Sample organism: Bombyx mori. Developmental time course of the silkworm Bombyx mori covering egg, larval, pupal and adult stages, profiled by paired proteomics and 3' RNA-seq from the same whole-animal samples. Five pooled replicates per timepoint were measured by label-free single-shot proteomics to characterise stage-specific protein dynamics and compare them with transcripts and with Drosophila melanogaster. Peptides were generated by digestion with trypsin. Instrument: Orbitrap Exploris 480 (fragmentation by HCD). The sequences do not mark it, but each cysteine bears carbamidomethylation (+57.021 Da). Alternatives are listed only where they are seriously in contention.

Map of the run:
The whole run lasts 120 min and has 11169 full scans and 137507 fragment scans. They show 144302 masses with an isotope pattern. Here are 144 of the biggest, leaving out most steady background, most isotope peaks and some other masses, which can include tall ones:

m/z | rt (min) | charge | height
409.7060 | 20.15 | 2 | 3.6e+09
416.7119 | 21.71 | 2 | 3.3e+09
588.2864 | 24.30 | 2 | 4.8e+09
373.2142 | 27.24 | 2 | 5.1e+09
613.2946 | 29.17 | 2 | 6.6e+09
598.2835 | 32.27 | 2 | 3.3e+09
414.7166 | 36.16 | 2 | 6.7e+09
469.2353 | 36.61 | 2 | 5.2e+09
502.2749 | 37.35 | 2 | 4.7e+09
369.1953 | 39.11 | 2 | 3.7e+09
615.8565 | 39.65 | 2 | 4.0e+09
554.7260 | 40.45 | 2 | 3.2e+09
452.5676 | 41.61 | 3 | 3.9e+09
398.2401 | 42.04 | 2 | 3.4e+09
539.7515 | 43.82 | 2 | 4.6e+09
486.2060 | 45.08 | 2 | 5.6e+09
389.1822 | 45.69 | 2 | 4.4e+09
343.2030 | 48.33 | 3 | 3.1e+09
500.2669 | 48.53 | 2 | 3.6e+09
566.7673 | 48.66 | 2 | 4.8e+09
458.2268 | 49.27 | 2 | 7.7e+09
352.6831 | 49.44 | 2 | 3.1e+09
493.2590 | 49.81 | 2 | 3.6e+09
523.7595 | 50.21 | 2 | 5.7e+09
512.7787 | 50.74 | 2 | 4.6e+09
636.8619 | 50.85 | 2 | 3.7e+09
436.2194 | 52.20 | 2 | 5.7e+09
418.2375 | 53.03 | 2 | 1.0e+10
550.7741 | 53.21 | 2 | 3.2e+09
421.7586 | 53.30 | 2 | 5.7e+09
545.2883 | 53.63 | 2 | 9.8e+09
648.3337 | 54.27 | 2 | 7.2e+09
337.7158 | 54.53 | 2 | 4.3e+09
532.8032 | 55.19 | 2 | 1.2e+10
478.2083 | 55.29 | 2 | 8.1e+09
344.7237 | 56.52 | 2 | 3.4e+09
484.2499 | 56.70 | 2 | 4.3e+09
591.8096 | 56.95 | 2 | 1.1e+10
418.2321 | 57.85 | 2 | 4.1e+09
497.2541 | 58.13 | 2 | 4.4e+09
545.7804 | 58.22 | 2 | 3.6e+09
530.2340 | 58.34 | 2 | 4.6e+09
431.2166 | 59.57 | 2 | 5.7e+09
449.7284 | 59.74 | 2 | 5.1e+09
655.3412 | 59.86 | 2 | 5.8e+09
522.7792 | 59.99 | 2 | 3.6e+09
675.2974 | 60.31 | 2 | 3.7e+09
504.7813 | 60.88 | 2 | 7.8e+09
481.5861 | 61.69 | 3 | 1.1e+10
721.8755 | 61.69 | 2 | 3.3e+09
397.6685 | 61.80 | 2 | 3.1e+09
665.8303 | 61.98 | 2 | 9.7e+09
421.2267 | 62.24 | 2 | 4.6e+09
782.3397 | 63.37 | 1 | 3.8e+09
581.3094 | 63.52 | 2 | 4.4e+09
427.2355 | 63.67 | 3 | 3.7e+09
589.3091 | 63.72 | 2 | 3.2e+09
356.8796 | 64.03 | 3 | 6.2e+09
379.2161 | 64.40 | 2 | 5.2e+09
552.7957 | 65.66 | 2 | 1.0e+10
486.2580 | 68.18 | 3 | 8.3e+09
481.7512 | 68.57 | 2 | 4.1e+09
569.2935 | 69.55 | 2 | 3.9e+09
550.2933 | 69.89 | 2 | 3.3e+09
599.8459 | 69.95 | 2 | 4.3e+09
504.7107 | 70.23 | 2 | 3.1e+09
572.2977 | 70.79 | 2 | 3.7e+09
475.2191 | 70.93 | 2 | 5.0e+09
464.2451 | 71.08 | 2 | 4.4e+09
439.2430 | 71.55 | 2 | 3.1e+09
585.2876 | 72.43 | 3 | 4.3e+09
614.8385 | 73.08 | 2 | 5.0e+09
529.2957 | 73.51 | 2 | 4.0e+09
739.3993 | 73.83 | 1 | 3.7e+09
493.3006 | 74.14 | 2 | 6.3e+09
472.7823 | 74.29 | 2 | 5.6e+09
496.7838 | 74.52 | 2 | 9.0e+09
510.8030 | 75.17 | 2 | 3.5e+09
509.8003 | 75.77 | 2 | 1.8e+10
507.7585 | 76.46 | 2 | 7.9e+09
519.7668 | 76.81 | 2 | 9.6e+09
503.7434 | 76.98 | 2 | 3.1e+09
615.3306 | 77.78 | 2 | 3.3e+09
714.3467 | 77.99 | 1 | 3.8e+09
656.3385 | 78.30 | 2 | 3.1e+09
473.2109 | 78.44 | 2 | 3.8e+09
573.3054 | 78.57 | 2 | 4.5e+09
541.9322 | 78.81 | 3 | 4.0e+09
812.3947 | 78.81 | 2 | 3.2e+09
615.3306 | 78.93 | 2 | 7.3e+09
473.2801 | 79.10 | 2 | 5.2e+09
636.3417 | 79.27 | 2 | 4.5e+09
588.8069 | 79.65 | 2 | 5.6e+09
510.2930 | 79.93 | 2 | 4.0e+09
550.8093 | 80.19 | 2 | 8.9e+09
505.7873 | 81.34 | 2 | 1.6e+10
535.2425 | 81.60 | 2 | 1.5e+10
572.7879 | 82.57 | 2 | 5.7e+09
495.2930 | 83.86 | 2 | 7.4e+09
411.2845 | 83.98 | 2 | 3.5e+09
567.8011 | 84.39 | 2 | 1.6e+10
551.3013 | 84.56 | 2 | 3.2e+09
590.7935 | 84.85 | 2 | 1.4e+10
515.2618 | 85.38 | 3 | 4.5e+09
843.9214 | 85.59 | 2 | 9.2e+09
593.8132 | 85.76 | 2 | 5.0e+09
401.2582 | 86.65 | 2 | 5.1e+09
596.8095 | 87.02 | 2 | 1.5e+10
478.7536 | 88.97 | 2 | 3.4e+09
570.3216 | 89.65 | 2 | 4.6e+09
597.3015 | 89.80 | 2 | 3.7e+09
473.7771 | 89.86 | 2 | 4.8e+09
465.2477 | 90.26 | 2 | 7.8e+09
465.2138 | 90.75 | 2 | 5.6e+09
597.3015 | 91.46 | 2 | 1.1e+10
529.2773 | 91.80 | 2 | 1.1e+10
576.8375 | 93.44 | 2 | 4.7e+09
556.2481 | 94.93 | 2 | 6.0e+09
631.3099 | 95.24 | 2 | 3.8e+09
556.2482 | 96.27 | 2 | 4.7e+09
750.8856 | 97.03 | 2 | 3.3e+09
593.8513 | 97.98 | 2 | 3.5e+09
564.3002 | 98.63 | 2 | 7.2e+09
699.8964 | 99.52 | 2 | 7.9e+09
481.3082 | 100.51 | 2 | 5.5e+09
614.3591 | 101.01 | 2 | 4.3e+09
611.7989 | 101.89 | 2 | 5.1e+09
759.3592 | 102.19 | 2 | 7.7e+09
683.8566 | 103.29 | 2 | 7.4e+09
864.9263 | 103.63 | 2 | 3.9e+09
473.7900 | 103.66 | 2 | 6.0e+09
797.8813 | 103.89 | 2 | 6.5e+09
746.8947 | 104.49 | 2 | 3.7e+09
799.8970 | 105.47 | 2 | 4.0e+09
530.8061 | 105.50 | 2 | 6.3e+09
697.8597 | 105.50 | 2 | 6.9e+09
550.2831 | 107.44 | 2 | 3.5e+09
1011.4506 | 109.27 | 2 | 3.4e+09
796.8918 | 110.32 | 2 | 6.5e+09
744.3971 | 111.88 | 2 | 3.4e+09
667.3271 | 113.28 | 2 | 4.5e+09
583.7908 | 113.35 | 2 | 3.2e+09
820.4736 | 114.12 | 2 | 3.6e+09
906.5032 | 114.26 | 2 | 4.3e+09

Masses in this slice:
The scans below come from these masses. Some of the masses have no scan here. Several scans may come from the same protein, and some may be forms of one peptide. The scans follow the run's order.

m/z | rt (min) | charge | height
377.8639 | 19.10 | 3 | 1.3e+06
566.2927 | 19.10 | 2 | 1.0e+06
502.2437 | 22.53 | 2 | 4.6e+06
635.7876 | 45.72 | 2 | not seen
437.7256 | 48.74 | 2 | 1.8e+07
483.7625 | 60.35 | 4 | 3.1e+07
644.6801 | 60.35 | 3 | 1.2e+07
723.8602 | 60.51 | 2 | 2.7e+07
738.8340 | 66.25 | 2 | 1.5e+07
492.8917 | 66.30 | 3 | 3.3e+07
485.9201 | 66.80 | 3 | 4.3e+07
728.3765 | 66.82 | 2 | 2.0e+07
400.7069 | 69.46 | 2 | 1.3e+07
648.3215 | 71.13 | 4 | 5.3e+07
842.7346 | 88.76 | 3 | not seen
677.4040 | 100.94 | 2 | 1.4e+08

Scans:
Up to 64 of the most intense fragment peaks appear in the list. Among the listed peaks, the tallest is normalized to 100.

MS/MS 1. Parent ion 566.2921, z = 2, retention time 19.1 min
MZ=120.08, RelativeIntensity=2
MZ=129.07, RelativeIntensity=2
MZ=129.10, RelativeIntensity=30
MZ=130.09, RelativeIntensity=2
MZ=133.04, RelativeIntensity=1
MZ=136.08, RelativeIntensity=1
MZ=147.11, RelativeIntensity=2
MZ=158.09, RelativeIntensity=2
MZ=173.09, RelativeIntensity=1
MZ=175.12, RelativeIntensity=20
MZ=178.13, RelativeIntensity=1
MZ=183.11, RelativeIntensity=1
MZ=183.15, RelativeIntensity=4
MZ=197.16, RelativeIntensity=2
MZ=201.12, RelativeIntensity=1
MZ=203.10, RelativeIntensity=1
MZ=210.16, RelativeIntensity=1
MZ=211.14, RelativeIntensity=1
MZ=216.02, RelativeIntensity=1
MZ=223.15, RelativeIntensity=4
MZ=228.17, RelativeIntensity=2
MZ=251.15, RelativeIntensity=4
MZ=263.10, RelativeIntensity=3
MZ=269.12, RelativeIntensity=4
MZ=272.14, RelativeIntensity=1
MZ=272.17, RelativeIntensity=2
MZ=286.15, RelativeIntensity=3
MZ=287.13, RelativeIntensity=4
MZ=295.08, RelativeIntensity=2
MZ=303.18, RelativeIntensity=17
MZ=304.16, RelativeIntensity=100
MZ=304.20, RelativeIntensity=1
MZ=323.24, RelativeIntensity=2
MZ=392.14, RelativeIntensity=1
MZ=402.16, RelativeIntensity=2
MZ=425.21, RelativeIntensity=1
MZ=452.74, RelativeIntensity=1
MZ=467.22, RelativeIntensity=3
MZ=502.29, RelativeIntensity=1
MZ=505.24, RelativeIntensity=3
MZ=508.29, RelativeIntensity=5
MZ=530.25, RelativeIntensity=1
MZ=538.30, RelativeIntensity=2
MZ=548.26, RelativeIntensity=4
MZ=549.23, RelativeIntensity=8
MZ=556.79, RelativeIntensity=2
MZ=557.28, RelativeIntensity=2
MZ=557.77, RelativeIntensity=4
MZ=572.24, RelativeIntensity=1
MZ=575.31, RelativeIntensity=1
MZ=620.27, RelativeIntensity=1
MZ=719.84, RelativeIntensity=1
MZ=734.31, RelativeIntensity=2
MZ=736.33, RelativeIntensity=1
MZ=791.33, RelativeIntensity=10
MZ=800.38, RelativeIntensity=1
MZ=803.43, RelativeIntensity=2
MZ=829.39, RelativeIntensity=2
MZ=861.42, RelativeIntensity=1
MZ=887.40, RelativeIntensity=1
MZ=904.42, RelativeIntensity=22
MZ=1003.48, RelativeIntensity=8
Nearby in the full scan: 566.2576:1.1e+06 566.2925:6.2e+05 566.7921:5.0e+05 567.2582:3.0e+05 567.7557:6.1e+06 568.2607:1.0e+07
Best match: KVLGNDSDQR
Confidence: high, 99%
Other contenders: none close
Peak assignments:
158.09	y1-NH3
175.12	y1
210.16	b2-H2O
211.14	b2-NH3
228.17	b2
286.15	y2-NH3
303.18	y2
323.24	b3-H2O
505.24	y4
557.28	prec-H2O^2
557.77	prec-NH3^2
620.27	y5
734.31	y6
791.33	y7
887.40	y8-NH3
904.42	y8
1003.48	y9

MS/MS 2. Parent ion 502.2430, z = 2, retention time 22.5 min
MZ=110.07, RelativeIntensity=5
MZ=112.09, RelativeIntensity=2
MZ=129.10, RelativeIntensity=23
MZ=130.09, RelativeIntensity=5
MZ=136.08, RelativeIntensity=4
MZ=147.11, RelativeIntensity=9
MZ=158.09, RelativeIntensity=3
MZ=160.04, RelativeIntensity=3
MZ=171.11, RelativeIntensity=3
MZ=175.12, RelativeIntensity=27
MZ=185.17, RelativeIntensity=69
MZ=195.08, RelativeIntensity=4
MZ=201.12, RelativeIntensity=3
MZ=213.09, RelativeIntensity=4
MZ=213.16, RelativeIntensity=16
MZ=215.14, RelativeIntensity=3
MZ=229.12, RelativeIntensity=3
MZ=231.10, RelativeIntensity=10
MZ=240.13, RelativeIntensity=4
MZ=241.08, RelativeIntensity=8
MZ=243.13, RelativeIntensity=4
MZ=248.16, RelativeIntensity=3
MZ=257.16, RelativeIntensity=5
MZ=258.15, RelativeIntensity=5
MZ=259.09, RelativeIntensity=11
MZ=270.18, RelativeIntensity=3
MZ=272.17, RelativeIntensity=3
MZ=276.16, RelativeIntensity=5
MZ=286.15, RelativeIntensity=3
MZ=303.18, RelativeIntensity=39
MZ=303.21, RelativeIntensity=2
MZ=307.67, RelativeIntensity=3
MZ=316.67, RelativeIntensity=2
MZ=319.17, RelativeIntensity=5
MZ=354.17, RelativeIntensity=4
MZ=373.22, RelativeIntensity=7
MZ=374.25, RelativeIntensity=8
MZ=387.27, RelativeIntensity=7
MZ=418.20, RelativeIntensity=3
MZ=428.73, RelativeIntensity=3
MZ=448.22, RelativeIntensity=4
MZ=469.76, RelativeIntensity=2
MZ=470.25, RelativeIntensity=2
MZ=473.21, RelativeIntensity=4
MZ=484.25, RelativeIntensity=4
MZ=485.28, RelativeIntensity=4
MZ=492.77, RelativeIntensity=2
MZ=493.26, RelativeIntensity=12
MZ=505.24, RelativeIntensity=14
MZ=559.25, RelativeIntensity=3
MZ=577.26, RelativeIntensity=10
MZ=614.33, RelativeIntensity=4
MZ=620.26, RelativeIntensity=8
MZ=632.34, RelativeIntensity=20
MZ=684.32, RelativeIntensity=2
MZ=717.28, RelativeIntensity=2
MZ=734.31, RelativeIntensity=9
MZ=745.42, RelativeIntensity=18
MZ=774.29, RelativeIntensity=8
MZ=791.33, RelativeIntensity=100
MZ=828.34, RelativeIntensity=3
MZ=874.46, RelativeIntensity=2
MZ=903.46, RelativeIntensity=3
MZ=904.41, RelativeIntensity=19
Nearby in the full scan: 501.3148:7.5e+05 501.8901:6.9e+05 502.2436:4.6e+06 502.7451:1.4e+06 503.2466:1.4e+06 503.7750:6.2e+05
Against scan 1, this peptide measures about 128.10 Da lighter. Shared peaks include scan 1's y1, y2, y4, y5, y6, y7 and y8.
Best match: VLGNDSDQR
Confidence: high, 99%
Other contenders: none close
Peak assignments:
112.09	immonium R-NH3
158.09	y1-NH3
171.11	internal-LG
175.12	y1
185.17	a2
213.16	b2
270.18	b3
286.15	y2-NH3
303.18	y2
418.20	y3
505.24	y4
620.26	y5
717.28	y6-NH3
734.31	y6
791.33	y7
904.41	y8

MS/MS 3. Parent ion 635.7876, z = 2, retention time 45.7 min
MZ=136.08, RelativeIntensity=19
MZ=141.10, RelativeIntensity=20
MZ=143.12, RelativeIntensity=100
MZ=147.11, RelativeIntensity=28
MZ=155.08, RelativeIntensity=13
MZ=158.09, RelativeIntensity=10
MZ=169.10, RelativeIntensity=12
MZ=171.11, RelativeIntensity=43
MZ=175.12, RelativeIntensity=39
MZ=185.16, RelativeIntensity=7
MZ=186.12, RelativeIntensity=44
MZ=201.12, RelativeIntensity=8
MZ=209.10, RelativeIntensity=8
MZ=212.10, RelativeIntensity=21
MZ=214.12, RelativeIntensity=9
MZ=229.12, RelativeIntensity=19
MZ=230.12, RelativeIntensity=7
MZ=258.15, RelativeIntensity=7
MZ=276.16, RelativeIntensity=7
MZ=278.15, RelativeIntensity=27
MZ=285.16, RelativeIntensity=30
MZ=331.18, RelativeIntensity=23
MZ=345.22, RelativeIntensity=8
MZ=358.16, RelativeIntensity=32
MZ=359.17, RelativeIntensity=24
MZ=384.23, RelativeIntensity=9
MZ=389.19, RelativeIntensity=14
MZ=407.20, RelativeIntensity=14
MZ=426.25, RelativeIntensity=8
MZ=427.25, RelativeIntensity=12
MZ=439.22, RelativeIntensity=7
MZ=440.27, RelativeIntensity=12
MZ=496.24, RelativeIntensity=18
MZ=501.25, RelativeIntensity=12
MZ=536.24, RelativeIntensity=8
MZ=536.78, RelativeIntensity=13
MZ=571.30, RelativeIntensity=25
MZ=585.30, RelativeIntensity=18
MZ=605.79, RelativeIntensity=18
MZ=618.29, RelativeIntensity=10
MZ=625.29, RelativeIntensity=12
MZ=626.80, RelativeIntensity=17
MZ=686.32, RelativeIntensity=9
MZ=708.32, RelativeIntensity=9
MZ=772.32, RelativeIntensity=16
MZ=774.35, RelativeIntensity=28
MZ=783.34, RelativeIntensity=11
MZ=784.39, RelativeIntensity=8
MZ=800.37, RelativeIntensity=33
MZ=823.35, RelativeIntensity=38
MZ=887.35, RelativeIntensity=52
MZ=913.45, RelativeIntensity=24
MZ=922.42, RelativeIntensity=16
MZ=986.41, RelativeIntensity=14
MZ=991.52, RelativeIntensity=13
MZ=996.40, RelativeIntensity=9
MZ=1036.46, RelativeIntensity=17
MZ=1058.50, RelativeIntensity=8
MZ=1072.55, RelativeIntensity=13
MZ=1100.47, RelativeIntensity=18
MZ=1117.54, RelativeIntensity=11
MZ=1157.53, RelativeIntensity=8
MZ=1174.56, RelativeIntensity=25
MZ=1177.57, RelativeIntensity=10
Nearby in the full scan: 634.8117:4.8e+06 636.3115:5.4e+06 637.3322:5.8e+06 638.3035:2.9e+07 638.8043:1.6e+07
Best match: GLNVDM[Oxidation]EGYEK
Confidence: high, 99%
Other contenders: none close
Peak assignments:
136.08	immonium Y
143.12	a2
147.11	y1
171.11	b2
258.15	y2-H2O
276.16	y2
285.16	b3
384.23	b4
439.22	y3
496.24	y4
625.29	y5
708.32	y6-CH4SO
772.32	y6
823.35	y7-CH4SO
887.35	y7
922.42	y8-CH4SO
986.41	y8
1036.46	y9-CH4SO
1100.47	y9

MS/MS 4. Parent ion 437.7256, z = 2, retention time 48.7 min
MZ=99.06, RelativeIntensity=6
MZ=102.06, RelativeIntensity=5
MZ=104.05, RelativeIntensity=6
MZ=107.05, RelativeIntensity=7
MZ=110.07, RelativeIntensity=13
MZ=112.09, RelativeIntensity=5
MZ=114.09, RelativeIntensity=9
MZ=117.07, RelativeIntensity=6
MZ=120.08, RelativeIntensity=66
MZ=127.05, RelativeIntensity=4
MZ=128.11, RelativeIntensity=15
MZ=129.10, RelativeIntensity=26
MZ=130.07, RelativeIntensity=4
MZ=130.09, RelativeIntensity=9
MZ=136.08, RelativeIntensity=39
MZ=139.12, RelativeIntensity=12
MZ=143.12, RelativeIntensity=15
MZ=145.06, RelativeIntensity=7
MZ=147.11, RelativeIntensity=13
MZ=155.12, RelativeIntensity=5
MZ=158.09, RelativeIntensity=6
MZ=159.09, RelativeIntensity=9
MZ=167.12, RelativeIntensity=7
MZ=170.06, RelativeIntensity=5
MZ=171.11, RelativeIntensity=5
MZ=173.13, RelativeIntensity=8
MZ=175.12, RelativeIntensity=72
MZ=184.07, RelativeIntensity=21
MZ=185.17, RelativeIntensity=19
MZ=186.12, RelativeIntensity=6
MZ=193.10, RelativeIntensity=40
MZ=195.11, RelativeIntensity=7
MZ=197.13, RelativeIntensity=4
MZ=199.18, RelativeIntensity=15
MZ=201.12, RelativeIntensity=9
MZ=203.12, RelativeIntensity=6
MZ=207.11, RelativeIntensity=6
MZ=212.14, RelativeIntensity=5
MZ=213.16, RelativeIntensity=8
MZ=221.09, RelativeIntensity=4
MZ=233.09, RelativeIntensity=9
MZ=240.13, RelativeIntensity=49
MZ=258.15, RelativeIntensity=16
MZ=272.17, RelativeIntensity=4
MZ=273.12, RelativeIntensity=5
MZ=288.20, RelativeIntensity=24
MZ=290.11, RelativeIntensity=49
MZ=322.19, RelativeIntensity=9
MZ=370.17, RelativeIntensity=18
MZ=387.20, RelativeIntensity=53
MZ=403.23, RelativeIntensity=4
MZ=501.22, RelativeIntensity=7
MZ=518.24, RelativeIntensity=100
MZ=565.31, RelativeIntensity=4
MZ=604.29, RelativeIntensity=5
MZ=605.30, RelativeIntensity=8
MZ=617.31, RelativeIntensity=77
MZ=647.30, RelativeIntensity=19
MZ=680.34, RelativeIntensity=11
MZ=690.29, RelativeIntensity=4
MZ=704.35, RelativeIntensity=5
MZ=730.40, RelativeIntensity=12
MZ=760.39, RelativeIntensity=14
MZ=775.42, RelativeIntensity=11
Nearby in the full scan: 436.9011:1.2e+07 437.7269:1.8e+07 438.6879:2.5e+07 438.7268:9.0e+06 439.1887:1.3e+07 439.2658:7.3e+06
Best match: GSLVMPDR
Confidence: high, 99%
Other contenders: none close
Peak assignments:
104.05	immonium M
112.09	immonium R-NH3
117.07	a2
127.05	b2-H2O
145.06	b2
158.09	y1-NH3
173.13	internal-SL-CO
175.12	y1
185.17	internal-LV-CO
201.12	internal-SL
213.16	internal-LV
240.13	b3-H2O
258.15	b3
273.12	y2-NH3
370.17	y3-NH3
387.20	y3
501.22	y4-NH3
518.24	y4
617.31	y5
730.40	y6

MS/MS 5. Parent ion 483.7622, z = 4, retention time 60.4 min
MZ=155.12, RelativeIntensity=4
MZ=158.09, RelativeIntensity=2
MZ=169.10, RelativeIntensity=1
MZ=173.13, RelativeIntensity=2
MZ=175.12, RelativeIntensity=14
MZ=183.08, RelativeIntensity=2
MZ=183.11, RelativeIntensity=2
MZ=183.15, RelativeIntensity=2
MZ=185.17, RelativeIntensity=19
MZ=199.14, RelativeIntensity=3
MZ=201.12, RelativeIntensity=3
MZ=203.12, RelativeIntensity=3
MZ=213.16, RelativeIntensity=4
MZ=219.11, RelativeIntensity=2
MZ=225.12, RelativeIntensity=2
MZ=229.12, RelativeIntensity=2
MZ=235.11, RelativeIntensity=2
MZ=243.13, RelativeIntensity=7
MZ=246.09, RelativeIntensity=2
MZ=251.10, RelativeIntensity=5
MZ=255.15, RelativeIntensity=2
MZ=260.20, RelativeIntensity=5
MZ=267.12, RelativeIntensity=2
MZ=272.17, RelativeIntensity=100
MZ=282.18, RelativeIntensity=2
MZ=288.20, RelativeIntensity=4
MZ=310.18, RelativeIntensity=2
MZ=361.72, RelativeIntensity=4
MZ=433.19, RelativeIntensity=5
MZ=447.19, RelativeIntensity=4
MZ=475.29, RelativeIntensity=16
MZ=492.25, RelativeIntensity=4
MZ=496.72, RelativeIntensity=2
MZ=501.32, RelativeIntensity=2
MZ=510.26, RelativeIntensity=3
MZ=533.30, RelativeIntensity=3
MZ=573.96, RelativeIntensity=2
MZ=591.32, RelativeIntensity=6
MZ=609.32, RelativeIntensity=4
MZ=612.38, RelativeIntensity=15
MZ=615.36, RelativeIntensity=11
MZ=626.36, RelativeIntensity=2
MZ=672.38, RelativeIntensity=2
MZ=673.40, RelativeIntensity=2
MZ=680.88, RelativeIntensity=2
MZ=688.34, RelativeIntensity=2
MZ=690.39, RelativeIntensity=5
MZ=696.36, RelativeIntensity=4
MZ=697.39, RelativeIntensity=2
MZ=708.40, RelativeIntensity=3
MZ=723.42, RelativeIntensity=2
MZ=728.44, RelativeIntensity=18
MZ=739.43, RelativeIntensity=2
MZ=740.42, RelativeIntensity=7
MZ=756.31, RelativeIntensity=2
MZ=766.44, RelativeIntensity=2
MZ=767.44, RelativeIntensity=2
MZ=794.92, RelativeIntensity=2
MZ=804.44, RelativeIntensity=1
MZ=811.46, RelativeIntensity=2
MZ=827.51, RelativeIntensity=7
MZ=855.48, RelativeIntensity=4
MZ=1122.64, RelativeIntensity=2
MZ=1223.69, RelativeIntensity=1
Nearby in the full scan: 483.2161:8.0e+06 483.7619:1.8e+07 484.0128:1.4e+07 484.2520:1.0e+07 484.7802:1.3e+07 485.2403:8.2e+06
Best match: LVMNNHTGTHVLNNVLR
Confidence: high, 99%
Other contenders: none close
Peak assignments:
158.09	y1-NH3
175.12	y1
185.17	a2
213.16	b2
288.20	y2
501.32	y4
573.96	y15^3
615.36	y5
680.88	y12^2
728.44	y6
794.92	y14^2
827.51	y7
1122.64	y10
1223.69	y11

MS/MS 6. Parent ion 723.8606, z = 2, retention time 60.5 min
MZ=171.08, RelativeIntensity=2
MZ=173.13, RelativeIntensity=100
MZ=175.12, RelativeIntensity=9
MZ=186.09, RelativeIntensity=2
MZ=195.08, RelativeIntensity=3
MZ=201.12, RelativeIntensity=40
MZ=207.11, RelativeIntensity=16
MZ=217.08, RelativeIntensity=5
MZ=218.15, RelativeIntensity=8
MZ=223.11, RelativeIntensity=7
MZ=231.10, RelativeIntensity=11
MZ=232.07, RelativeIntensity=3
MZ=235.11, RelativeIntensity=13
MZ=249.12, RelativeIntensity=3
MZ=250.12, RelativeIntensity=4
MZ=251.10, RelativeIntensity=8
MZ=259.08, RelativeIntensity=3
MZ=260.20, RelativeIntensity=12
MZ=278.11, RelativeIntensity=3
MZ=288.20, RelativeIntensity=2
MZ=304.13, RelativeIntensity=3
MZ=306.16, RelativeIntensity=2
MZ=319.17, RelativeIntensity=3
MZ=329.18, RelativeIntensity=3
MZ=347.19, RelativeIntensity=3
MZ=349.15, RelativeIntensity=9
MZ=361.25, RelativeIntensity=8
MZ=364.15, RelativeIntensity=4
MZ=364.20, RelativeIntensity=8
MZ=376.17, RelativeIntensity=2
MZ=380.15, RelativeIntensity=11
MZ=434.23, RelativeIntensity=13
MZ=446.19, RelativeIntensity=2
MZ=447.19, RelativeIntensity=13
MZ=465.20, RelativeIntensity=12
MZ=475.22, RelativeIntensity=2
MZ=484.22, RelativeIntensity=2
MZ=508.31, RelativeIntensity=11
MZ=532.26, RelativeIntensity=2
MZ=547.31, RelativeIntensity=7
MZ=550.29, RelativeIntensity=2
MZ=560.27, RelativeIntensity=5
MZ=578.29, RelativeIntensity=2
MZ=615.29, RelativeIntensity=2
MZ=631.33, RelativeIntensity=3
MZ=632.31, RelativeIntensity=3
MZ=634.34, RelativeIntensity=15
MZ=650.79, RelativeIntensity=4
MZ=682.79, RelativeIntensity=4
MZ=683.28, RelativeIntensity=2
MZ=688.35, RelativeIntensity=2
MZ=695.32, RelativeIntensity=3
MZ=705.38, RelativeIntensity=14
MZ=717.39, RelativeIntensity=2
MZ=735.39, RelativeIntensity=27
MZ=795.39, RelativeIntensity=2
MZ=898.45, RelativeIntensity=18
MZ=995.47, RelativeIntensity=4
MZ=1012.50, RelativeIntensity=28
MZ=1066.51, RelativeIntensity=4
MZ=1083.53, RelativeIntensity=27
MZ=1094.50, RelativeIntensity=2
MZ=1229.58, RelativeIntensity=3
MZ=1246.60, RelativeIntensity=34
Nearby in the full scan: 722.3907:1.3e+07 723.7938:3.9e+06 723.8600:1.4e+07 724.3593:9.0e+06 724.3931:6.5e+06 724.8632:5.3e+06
Best match: TVYANYTSLSEAK
Confidence: high, 99%
Other contenders: none close
Peak assignments:
173.13	a2
186.09	internal-AN
201.12	b2
207.11	internal-YA-CO
217.08	internal-SE
218.15	y2
235.11	internal-YA
250.12	internal-NY-CO
278.11	internal-NY
329.18	y3-H2O
349.15	internal-YAN
434.23	y4
547.31	y5
615.29	y11-NH3^2
634.34	y6
735.39	y7
898.45	y8
1012.50	y9
1066.51	y10-NH3
1083.53	y10
1246.60	y11

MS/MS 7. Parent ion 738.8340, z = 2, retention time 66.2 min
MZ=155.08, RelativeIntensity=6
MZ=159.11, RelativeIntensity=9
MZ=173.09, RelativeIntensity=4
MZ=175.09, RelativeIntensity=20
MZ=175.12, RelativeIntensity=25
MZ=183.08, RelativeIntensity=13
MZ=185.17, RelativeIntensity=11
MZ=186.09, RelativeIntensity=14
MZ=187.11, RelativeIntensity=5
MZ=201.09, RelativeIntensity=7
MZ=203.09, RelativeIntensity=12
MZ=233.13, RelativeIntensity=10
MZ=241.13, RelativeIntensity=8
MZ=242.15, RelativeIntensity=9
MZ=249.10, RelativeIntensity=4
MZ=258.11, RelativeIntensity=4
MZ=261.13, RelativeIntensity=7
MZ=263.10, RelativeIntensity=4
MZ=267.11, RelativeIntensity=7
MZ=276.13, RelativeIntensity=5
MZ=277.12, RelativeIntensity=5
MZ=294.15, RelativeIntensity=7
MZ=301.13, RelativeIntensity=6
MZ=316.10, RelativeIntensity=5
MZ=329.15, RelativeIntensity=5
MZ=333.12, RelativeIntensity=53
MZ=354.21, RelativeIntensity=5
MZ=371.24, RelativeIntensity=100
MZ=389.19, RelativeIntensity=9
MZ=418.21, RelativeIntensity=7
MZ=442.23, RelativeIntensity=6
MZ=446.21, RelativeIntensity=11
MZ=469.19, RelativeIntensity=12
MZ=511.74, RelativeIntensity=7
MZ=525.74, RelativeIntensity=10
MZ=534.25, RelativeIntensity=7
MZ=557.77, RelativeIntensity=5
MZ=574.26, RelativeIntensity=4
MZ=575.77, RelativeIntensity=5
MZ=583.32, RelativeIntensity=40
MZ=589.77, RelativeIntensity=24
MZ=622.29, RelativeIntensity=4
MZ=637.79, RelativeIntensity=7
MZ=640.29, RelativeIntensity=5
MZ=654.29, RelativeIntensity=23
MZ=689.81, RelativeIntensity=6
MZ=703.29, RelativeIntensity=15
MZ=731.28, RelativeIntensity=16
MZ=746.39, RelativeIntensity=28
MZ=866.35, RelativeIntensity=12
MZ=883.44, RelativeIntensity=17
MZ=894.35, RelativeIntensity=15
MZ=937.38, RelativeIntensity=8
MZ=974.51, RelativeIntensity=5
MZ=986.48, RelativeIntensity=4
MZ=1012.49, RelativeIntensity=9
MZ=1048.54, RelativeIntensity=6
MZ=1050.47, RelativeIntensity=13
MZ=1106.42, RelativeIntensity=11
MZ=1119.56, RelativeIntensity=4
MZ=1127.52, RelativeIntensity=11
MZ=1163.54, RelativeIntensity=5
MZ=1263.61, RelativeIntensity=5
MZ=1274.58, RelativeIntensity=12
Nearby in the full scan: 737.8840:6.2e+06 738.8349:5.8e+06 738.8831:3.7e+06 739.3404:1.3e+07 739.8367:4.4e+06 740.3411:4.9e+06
Best match: AMFDEHYPDPVR
Confidence: high, 99%
Other contenders: none close
Peak assignments:
175.09	a2
175.12	y1
203.09	b2
249.10	internal-EH-H2O
261.13	internal-YP
263.10	internal-FD
267.11	internal-EH
301.13	internal-HY
354.21	y3-NH3
371.24	y3
442.23	y7^2
583.32	y5
637.79	y10^2
703.29	a6
731.28	b6
746.39	y6
866.35	a7
883.44	y7
894.35	b7
1012.49	y8
1106.42	b9
1127.52	y9
1274.58	y10

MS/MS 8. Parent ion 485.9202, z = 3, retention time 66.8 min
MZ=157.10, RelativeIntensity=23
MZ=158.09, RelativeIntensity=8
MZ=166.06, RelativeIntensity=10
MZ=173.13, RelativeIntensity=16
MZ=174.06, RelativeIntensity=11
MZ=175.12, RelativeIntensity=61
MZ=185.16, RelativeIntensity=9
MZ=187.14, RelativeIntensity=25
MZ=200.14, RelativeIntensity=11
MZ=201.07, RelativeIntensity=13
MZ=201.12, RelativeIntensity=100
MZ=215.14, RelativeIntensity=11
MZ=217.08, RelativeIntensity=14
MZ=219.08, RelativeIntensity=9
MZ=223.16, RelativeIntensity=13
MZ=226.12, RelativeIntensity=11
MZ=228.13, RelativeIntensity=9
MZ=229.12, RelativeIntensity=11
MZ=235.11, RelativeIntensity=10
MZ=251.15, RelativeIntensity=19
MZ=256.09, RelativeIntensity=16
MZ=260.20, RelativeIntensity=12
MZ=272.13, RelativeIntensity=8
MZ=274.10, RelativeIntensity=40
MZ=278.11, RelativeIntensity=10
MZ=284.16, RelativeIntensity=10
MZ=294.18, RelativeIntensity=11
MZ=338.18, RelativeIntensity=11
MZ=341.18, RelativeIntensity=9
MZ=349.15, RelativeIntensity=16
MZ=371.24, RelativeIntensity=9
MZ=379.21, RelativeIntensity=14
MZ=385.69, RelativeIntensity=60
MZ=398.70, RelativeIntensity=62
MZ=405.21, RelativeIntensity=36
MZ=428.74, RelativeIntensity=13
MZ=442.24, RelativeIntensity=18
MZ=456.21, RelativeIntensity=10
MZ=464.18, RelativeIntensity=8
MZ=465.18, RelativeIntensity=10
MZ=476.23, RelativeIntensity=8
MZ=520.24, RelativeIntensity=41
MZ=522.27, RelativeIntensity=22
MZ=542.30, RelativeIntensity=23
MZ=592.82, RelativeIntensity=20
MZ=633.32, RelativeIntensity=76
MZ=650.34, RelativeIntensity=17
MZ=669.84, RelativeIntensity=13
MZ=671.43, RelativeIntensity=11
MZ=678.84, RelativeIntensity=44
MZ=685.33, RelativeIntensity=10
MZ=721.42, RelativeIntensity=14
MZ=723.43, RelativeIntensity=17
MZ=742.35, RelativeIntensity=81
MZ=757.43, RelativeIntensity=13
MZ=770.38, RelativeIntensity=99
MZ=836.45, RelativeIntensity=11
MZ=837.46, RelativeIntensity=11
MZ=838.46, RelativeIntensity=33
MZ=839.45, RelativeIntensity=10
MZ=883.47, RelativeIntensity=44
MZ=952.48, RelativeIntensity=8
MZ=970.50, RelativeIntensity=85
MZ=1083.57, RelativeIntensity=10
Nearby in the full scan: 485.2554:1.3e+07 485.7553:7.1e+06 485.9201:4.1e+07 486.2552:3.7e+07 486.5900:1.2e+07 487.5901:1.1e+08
Best match: VGDTLSLHIDTER
Confidence: high, 99%
Other contenders: none close
Peak assignments:
157.10	b2
158.09	y1-NH3
173.13	internal-LS-CO
175.12	y1
187.14	internal-TL-CO
201.12	internal-LS
215.14	internal-TL
217.08	internal-DT
223.16	internal-LH-CO
229.12	internal-ID
251.15	internal-LH
256.09	internal-GDT-H2O
272.13	b3
274.10	internal-GDT
338.18	internal-SLH
385.69	y6^2
405.21	y3
520.24	y4
542.30	y9^2
592.82	y10^2
633.32	y5
669.84	y12-H2O^2
678.84	y12^2
770.38	y6
883.47	y7
952.48	y8-H2O
970.50	y8

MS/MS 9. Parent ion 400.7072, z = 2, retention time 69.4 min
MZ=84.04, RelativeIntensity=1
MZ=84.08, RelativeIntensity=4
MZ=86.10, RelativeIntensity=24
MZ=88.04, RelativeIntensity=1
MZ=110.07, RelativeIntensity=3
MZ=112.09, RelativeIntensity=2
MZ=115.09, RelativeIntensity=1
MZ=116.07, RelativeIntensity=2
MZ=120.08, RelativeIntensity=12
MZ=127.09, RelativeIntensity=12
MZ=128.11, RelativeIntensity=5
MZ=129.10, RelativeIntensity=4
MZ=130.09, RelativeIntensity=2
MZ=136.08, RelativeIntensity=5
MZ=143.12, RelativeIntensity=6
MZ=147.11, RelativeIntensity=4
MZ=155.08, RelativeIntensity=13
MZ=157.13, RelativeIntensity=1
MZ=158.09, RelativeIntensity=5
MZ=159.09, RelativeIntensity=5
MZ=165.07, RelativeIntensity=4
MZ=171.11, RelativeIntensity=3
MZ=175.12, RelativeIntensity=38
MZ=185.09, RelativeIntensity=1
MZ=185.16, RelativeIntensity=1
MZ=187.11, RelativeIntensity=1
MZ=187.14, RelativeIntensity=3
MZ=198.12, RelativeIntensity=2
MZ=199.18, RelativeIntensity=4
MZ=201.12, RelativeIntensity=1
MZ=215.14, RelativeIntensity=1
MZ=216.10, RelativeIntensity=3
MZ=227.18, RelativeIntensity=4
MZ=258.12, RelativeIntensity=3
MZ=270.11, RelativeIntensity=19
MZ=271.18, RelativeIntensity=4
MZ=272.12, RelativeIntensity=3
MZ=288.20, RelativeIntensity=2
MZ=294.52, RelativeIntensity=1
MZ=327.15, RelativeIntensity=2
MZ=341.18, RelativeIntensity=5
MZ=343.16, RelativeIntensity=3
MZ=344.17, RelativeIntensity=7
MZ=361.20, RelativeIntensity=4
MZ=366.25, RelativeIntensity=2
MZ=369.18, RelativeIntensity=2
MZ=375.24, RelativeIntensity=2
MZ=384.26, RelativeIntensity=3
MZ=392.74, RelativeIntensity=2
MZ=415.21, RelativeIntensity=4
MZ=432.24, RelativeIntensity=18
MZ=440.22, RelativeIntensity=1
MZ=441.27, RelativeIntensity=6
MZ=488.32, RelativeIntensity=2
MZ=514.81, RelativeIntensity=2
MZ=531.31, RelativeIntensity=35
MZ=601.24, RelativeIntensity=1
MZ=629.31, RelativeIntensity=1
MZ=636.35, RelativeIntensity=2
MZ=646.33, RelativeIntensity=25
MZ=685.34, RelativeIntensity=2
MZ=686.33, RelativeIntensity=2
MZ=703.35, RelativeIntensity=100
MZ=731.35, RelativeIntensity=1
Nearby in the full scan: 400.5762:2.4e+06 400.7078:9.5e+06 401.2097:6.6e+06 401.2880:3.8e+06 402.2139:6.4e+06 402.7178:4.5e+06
Best match: PGDVAWR
Confidence: high, 99%
Other contenders: none close
Peak assignments:
88.04	immonium D
112.09	immonium R-NH3
127.09	a2
143.12	internal-VA-CO
155.08	b2
158.09	y1-NH3
159.09	immonium W
171.11	internal-VA
175.12	y1
258.12	internal-AW
270.11	b3
272.12	internal-GDV
341.18	a4
343.16	internal-GDVA
344.17	y2-NH3
361.20	y2
369.18	b4
415.21	y3-NH3
432.24	y3
440.22	b5
531.31	y4
629.31	y5-NH3
646.33	y5
685.34	y6-H2O
686.33	y6-NH3
703.35	y6

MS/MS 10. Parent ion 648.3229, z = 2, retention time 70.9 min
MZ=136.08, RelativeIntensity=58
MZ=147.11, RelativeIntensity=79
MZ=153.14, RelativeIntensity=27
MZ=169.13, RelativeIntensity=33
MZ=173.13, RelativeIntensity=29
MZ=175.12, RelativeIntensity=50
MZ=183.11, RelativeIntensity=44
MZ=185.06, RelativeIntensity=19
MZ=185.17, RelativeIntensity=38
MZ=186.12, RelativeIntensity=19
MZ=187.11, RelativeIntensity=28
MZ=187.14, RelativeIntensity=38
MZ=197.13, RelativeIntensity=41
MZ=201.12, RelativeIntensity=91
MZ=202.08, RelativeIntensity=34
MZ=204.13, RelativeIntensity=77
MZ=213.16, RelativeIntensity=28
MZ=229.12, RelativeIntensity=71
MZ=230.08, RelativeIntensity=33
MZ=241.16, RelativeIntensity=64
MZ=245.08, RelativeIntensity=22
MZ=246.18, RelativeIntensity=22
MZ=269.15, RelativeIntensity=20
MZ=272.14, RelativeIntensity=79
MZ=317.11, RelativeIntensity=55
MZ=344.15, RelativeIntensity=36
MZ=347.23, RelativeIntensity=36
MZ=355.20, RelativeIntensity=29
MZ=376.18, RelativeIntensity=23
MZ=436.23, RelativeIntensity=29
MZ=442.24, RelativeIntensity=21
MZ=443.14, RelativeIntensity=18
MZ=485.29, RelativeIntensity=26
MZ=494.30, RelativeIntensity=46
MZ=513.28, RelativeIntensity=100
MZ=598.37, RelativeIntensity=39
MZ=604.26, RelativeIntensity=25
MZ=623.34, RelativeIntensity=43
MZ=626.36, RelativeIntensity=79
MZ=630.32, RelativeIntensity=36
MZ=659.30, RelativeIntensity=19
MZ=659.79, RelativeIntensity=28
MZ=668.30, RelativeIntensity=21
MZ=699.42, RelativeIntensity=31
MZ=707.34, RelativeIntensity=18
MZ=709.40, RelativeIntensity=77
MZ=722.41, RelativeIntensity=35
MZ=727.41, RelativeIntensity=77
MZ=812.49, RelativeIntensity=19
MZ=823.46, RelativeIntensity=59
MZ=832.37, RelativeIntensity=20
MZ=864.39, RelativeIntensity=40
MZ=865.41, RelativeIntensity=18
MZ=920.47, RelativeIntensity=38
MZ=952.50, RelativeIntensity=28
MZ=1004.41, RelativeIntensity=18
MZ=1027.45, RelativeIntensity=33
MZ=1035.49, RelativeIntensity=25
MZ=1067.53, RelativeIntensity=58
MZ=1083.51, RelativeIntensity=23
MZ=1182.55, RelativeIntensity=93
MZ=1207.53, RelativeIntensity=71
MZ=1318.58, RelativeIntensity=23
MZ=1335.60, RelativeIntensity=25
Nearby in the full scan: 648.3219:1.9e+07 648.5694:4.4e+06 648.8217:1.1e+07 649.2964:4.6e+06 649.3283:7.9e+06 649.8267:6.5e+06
Best match: IDDETVEFTVK
Confidence: high, 99%
Other contenders: none close
Peak assignments:
147.11	y1
201.12	a2
229.12	b2
246.18	y2
344.15	b3
347.23	y3
494.30	y4
623.34	y5
722.41	y6
823.46	y7
952.50	y8
1067.53	y9
1182.55	y10
Probably mixed in: RDGLALTLSNDVQGDDGRPAYGDGK, 4+, precursor 648.32. Ions: y2 204.13, b2 272.14, y4 376.18, b4 442.24, b5 513.28, b6 626.36, y7 707.34, b7 727.41, y9 920.47, y10 1035.49, y12 1207.53, y13 1335.60

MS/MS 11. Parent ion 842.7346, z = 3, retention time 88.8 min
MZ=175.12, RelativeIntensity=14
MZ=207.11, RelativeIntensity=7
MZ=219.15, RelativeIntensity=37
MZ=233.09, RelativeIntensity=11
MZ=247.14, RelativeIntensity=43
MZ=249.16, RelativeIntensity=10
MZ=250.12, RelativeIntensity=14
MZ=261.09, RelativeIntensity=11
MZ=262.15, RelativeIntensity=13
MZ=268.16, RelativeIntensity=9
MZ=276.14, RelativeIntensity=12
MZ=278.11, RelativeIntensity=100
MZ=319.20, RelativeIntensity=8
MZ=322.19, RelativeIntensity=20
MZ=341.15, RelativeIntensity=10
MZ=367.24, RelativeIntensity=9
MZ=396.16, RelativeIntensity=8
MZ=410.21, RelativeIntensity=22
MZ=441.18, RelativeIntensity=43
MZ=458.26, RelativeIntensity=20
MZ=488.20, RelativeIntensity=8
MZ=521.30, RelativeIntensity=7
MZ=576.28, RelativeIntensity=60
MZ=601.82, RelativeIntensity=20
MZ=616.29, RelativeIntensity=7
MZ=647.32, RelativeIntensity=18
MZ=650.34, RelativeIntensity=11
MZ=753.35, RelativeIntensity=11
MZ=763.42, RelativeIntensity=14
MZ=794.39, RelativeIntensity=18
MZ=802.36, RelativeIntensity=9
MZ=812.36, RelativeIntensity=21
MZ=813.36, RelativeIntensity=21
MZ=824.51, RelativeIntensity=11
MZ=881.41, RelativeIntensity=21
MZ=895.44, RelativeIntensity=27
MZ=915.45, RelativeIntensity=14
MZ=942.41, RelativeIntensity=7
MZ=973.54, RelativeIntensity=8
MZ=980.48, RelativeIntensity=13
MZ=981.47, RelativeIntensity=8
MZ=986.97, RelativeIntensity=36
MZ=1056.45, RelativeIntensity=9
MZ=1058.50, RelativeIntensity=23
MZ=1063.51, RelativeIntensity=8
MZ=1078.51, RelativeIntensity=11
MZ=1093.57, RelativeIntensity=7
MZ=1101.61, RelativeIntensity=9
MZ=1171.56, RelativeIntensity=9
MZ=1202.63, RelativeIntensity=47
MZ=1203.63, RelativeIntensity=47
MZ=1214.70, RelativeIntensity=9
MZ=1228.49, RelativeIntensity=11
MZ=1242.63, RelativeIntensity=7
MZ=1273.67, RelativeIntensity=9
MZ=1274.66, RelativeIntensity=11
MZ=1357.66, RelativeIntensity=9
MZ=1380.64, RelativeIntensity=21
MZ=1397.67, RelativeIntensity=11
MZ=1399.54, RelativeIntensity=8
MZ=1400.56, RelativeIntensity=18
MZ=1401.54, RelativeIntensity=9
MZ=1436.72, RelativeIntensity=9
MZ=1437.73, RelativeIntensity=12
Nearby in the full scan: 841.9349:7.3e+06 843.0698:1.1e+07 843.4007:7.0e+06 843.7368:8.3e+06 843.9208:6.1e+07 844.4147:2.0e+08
Best match: YNYLPSSTDKDALYTFAPCTAK
Confidence: high, 99%
Other contenders: none close
Peak assignments:
250.12	a2
261.09	b2-NH3
278.11	b2
319.20	y3
441.18	b3
576.28	y5
647.32	y6
794.39	y7
895.44	y8
986.97	y18^2
1058.50	y9
1242.63	y11
1357.66	y12
Probably mixed in: FVYAPDQVIESSVTK, 2+, precursor 841.94. Ions: b2 247.14, b3 410.21, y5 521.30, y6 650.34, y7 763.42, y11 1202.63, y12 1273.67, y13 1436.72

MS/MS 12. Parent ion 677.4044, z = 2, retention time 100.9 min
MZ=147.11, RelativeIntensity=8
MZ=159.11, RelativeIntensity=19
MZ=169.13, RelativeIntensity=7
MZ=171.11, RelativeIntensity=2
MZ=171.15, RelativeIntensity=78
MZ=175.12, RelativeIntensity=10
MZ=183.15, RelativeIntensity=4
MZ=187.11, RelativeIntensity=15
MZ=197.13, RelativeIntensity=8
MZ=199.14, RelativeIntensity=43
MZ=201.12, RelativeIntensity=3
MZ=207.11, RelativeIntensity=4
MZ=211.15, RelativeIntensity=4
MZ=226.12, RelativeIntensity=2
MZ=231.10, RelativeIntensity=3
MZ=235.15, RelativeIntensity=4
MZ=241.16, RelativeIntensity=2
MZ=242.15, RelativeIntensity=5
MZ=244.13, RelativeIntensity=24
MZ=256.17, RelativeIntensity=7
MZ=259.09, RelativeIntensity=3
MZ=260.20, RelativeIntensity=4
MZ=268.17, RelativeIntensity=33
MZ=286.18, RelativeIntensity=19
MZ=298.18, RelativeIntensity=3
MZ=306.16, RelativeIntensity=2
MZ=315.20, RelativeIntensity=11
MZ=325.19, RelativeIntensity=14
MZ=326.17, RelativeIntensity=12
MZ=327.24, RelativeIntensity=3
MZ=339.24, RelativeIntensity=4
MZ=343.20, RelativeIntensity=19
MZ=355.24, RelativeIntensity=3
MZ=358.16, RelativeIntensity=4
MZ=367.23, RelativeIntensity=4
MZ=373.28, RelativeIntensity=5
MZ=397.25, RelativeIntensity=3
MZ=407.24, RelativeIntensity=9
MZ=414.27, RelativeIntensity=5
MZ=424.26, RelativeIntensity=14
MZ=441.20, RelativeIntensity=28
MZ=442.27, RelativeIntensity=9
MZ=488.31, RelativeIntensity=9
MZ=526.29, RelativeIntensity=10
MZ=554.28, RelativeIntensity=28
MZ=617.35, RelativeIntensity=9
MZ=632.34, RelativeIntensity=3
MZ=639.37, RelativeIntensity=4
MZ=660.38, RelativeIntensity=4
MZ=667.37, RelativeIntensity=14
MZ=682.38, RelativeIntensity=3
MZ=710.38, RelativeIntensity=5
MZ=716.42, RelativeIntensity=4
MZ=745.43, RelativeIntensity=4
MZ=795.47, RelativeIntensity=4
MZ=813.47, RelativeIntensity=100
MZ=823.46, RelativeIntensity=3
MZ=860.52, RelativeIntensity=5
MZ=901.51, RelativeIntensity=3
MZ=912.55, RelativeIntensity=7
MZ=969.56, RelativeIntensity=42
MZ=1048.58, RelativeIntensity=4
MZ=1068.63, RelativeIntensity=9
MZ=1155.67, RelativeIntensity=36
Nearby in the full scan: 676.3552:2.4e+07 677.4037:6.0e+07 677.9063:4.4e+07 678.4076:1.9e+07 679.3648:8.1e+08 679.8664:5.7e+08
Best match: VVSVGVPVEDLIK
Confidence: high, 99%
Other contenders: none close
Peak assignments:
147.11	y1
159.11	internal-VS-CO
169.13	internal-VP-CO
171.15	a2
187.11	internal-VS
197.13	internal-VP
199.14	b2
226.12	internal-SVG-H2O
244.13	internal-SVG
256.17	internal-VGV
260.20	y2
268.17	b3-H2O
286.18	b3
326.17	internal-PVE
343.20	internal-VSVG
358.16	internal-EDL
367.23	b4-H2O
373.28	y3
407.24	y7^2
414.27	a5
424.26	b5-H2O
441.20	internal-PVED
442.27	b5
488.31	y4
554.28	internal-PVEDL
617.35	y5
667.37	internal-PVEDLI
716.42	y6
795.47	y7-H2O
813.47	y7
912.55	y8
969.56	y9
1068.63	y10
1155.67	y11

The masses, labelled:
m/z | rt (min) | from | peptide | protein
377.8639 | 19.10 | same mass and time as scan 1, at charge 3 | KVLGNDSDQR | Alanine--tRNA ligase, cytoplasmic (P21894)
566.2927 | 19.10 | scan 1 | KVLGNDSDQR | Alanine--tRNA ligase, cytoplasmic (P21894)
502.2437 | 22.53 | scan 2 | VLGNDSDQR | Alanine--tRNA ligase, cytoplasmic (P21894)
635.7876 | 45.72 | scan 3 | GLNVDM[Oxidation]EGYEK | Alanine--tRNA ligase, cytoplasmic (P21894)
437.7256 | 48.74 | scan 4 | GSLVMPDR | Alanine--tRNA ligase, cytoplasmic (P21894)
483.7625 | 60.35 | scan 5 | LVMNNHTGTHVLNNVLR | Alanine--tRNA ligase, cytoplasmic (P21894)
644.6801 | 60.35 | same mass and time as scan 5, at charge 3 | LVMNNHTGTHVLNNVLR | Alanine--tRNA ligase, cytoplasmic (P21894)
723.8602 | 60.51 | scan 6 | TVYANYTSLSEAK | Alanine--tRNA ligase, cytoplasmic (P21894)
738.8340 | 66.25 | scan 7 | AMFDEHYPDPVR | Alanine--tRNA ligase, cytoplasmic (P21894)
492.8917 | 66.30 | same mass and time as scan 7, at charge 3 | AMFDEHYPDPVR | Alanine--tRNA ligase, cytoplasmic (P21894)
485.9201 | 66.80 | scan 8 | VGDTLSLHIDTER | Alanine--tRNA ligase, cytoplasmic (P21894)
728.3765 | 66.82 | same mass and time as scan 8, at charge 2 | VGDTLSLHIDTER | Alanine--tRNA ligase, cytoplasmic (P21894)
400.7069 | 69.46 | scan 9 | PGDVAWR | Alanine--tRNA ligase, cytoplasmic (P21894)
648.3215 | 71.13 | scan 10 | IDDETVEFTVK | Alanine--tRNA ligase, cytoplasmic (P21894)
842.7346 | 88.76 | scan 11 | YNYLPSSTDKDALYTFAPCTAK | Alanine--tRNA ligase, cytoplasmic (P21894)
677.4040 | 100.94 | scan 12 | VVSVGVPVEDLIK | Alanine--tRNA ligase, cytoplasmic (P21894)

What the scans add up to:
- Scans 1, 2, 3, 4, 5, 6, 7, 8, 9, 10, 11 and 12: 12 peptides of Alanine--tRNA ligase, cytoplasmic (P21894). These scans cover residues 407-413, 433-443, 487-508, 554-564, 585-597, 600-634, 666-678 and 685-709 of its 967 residues.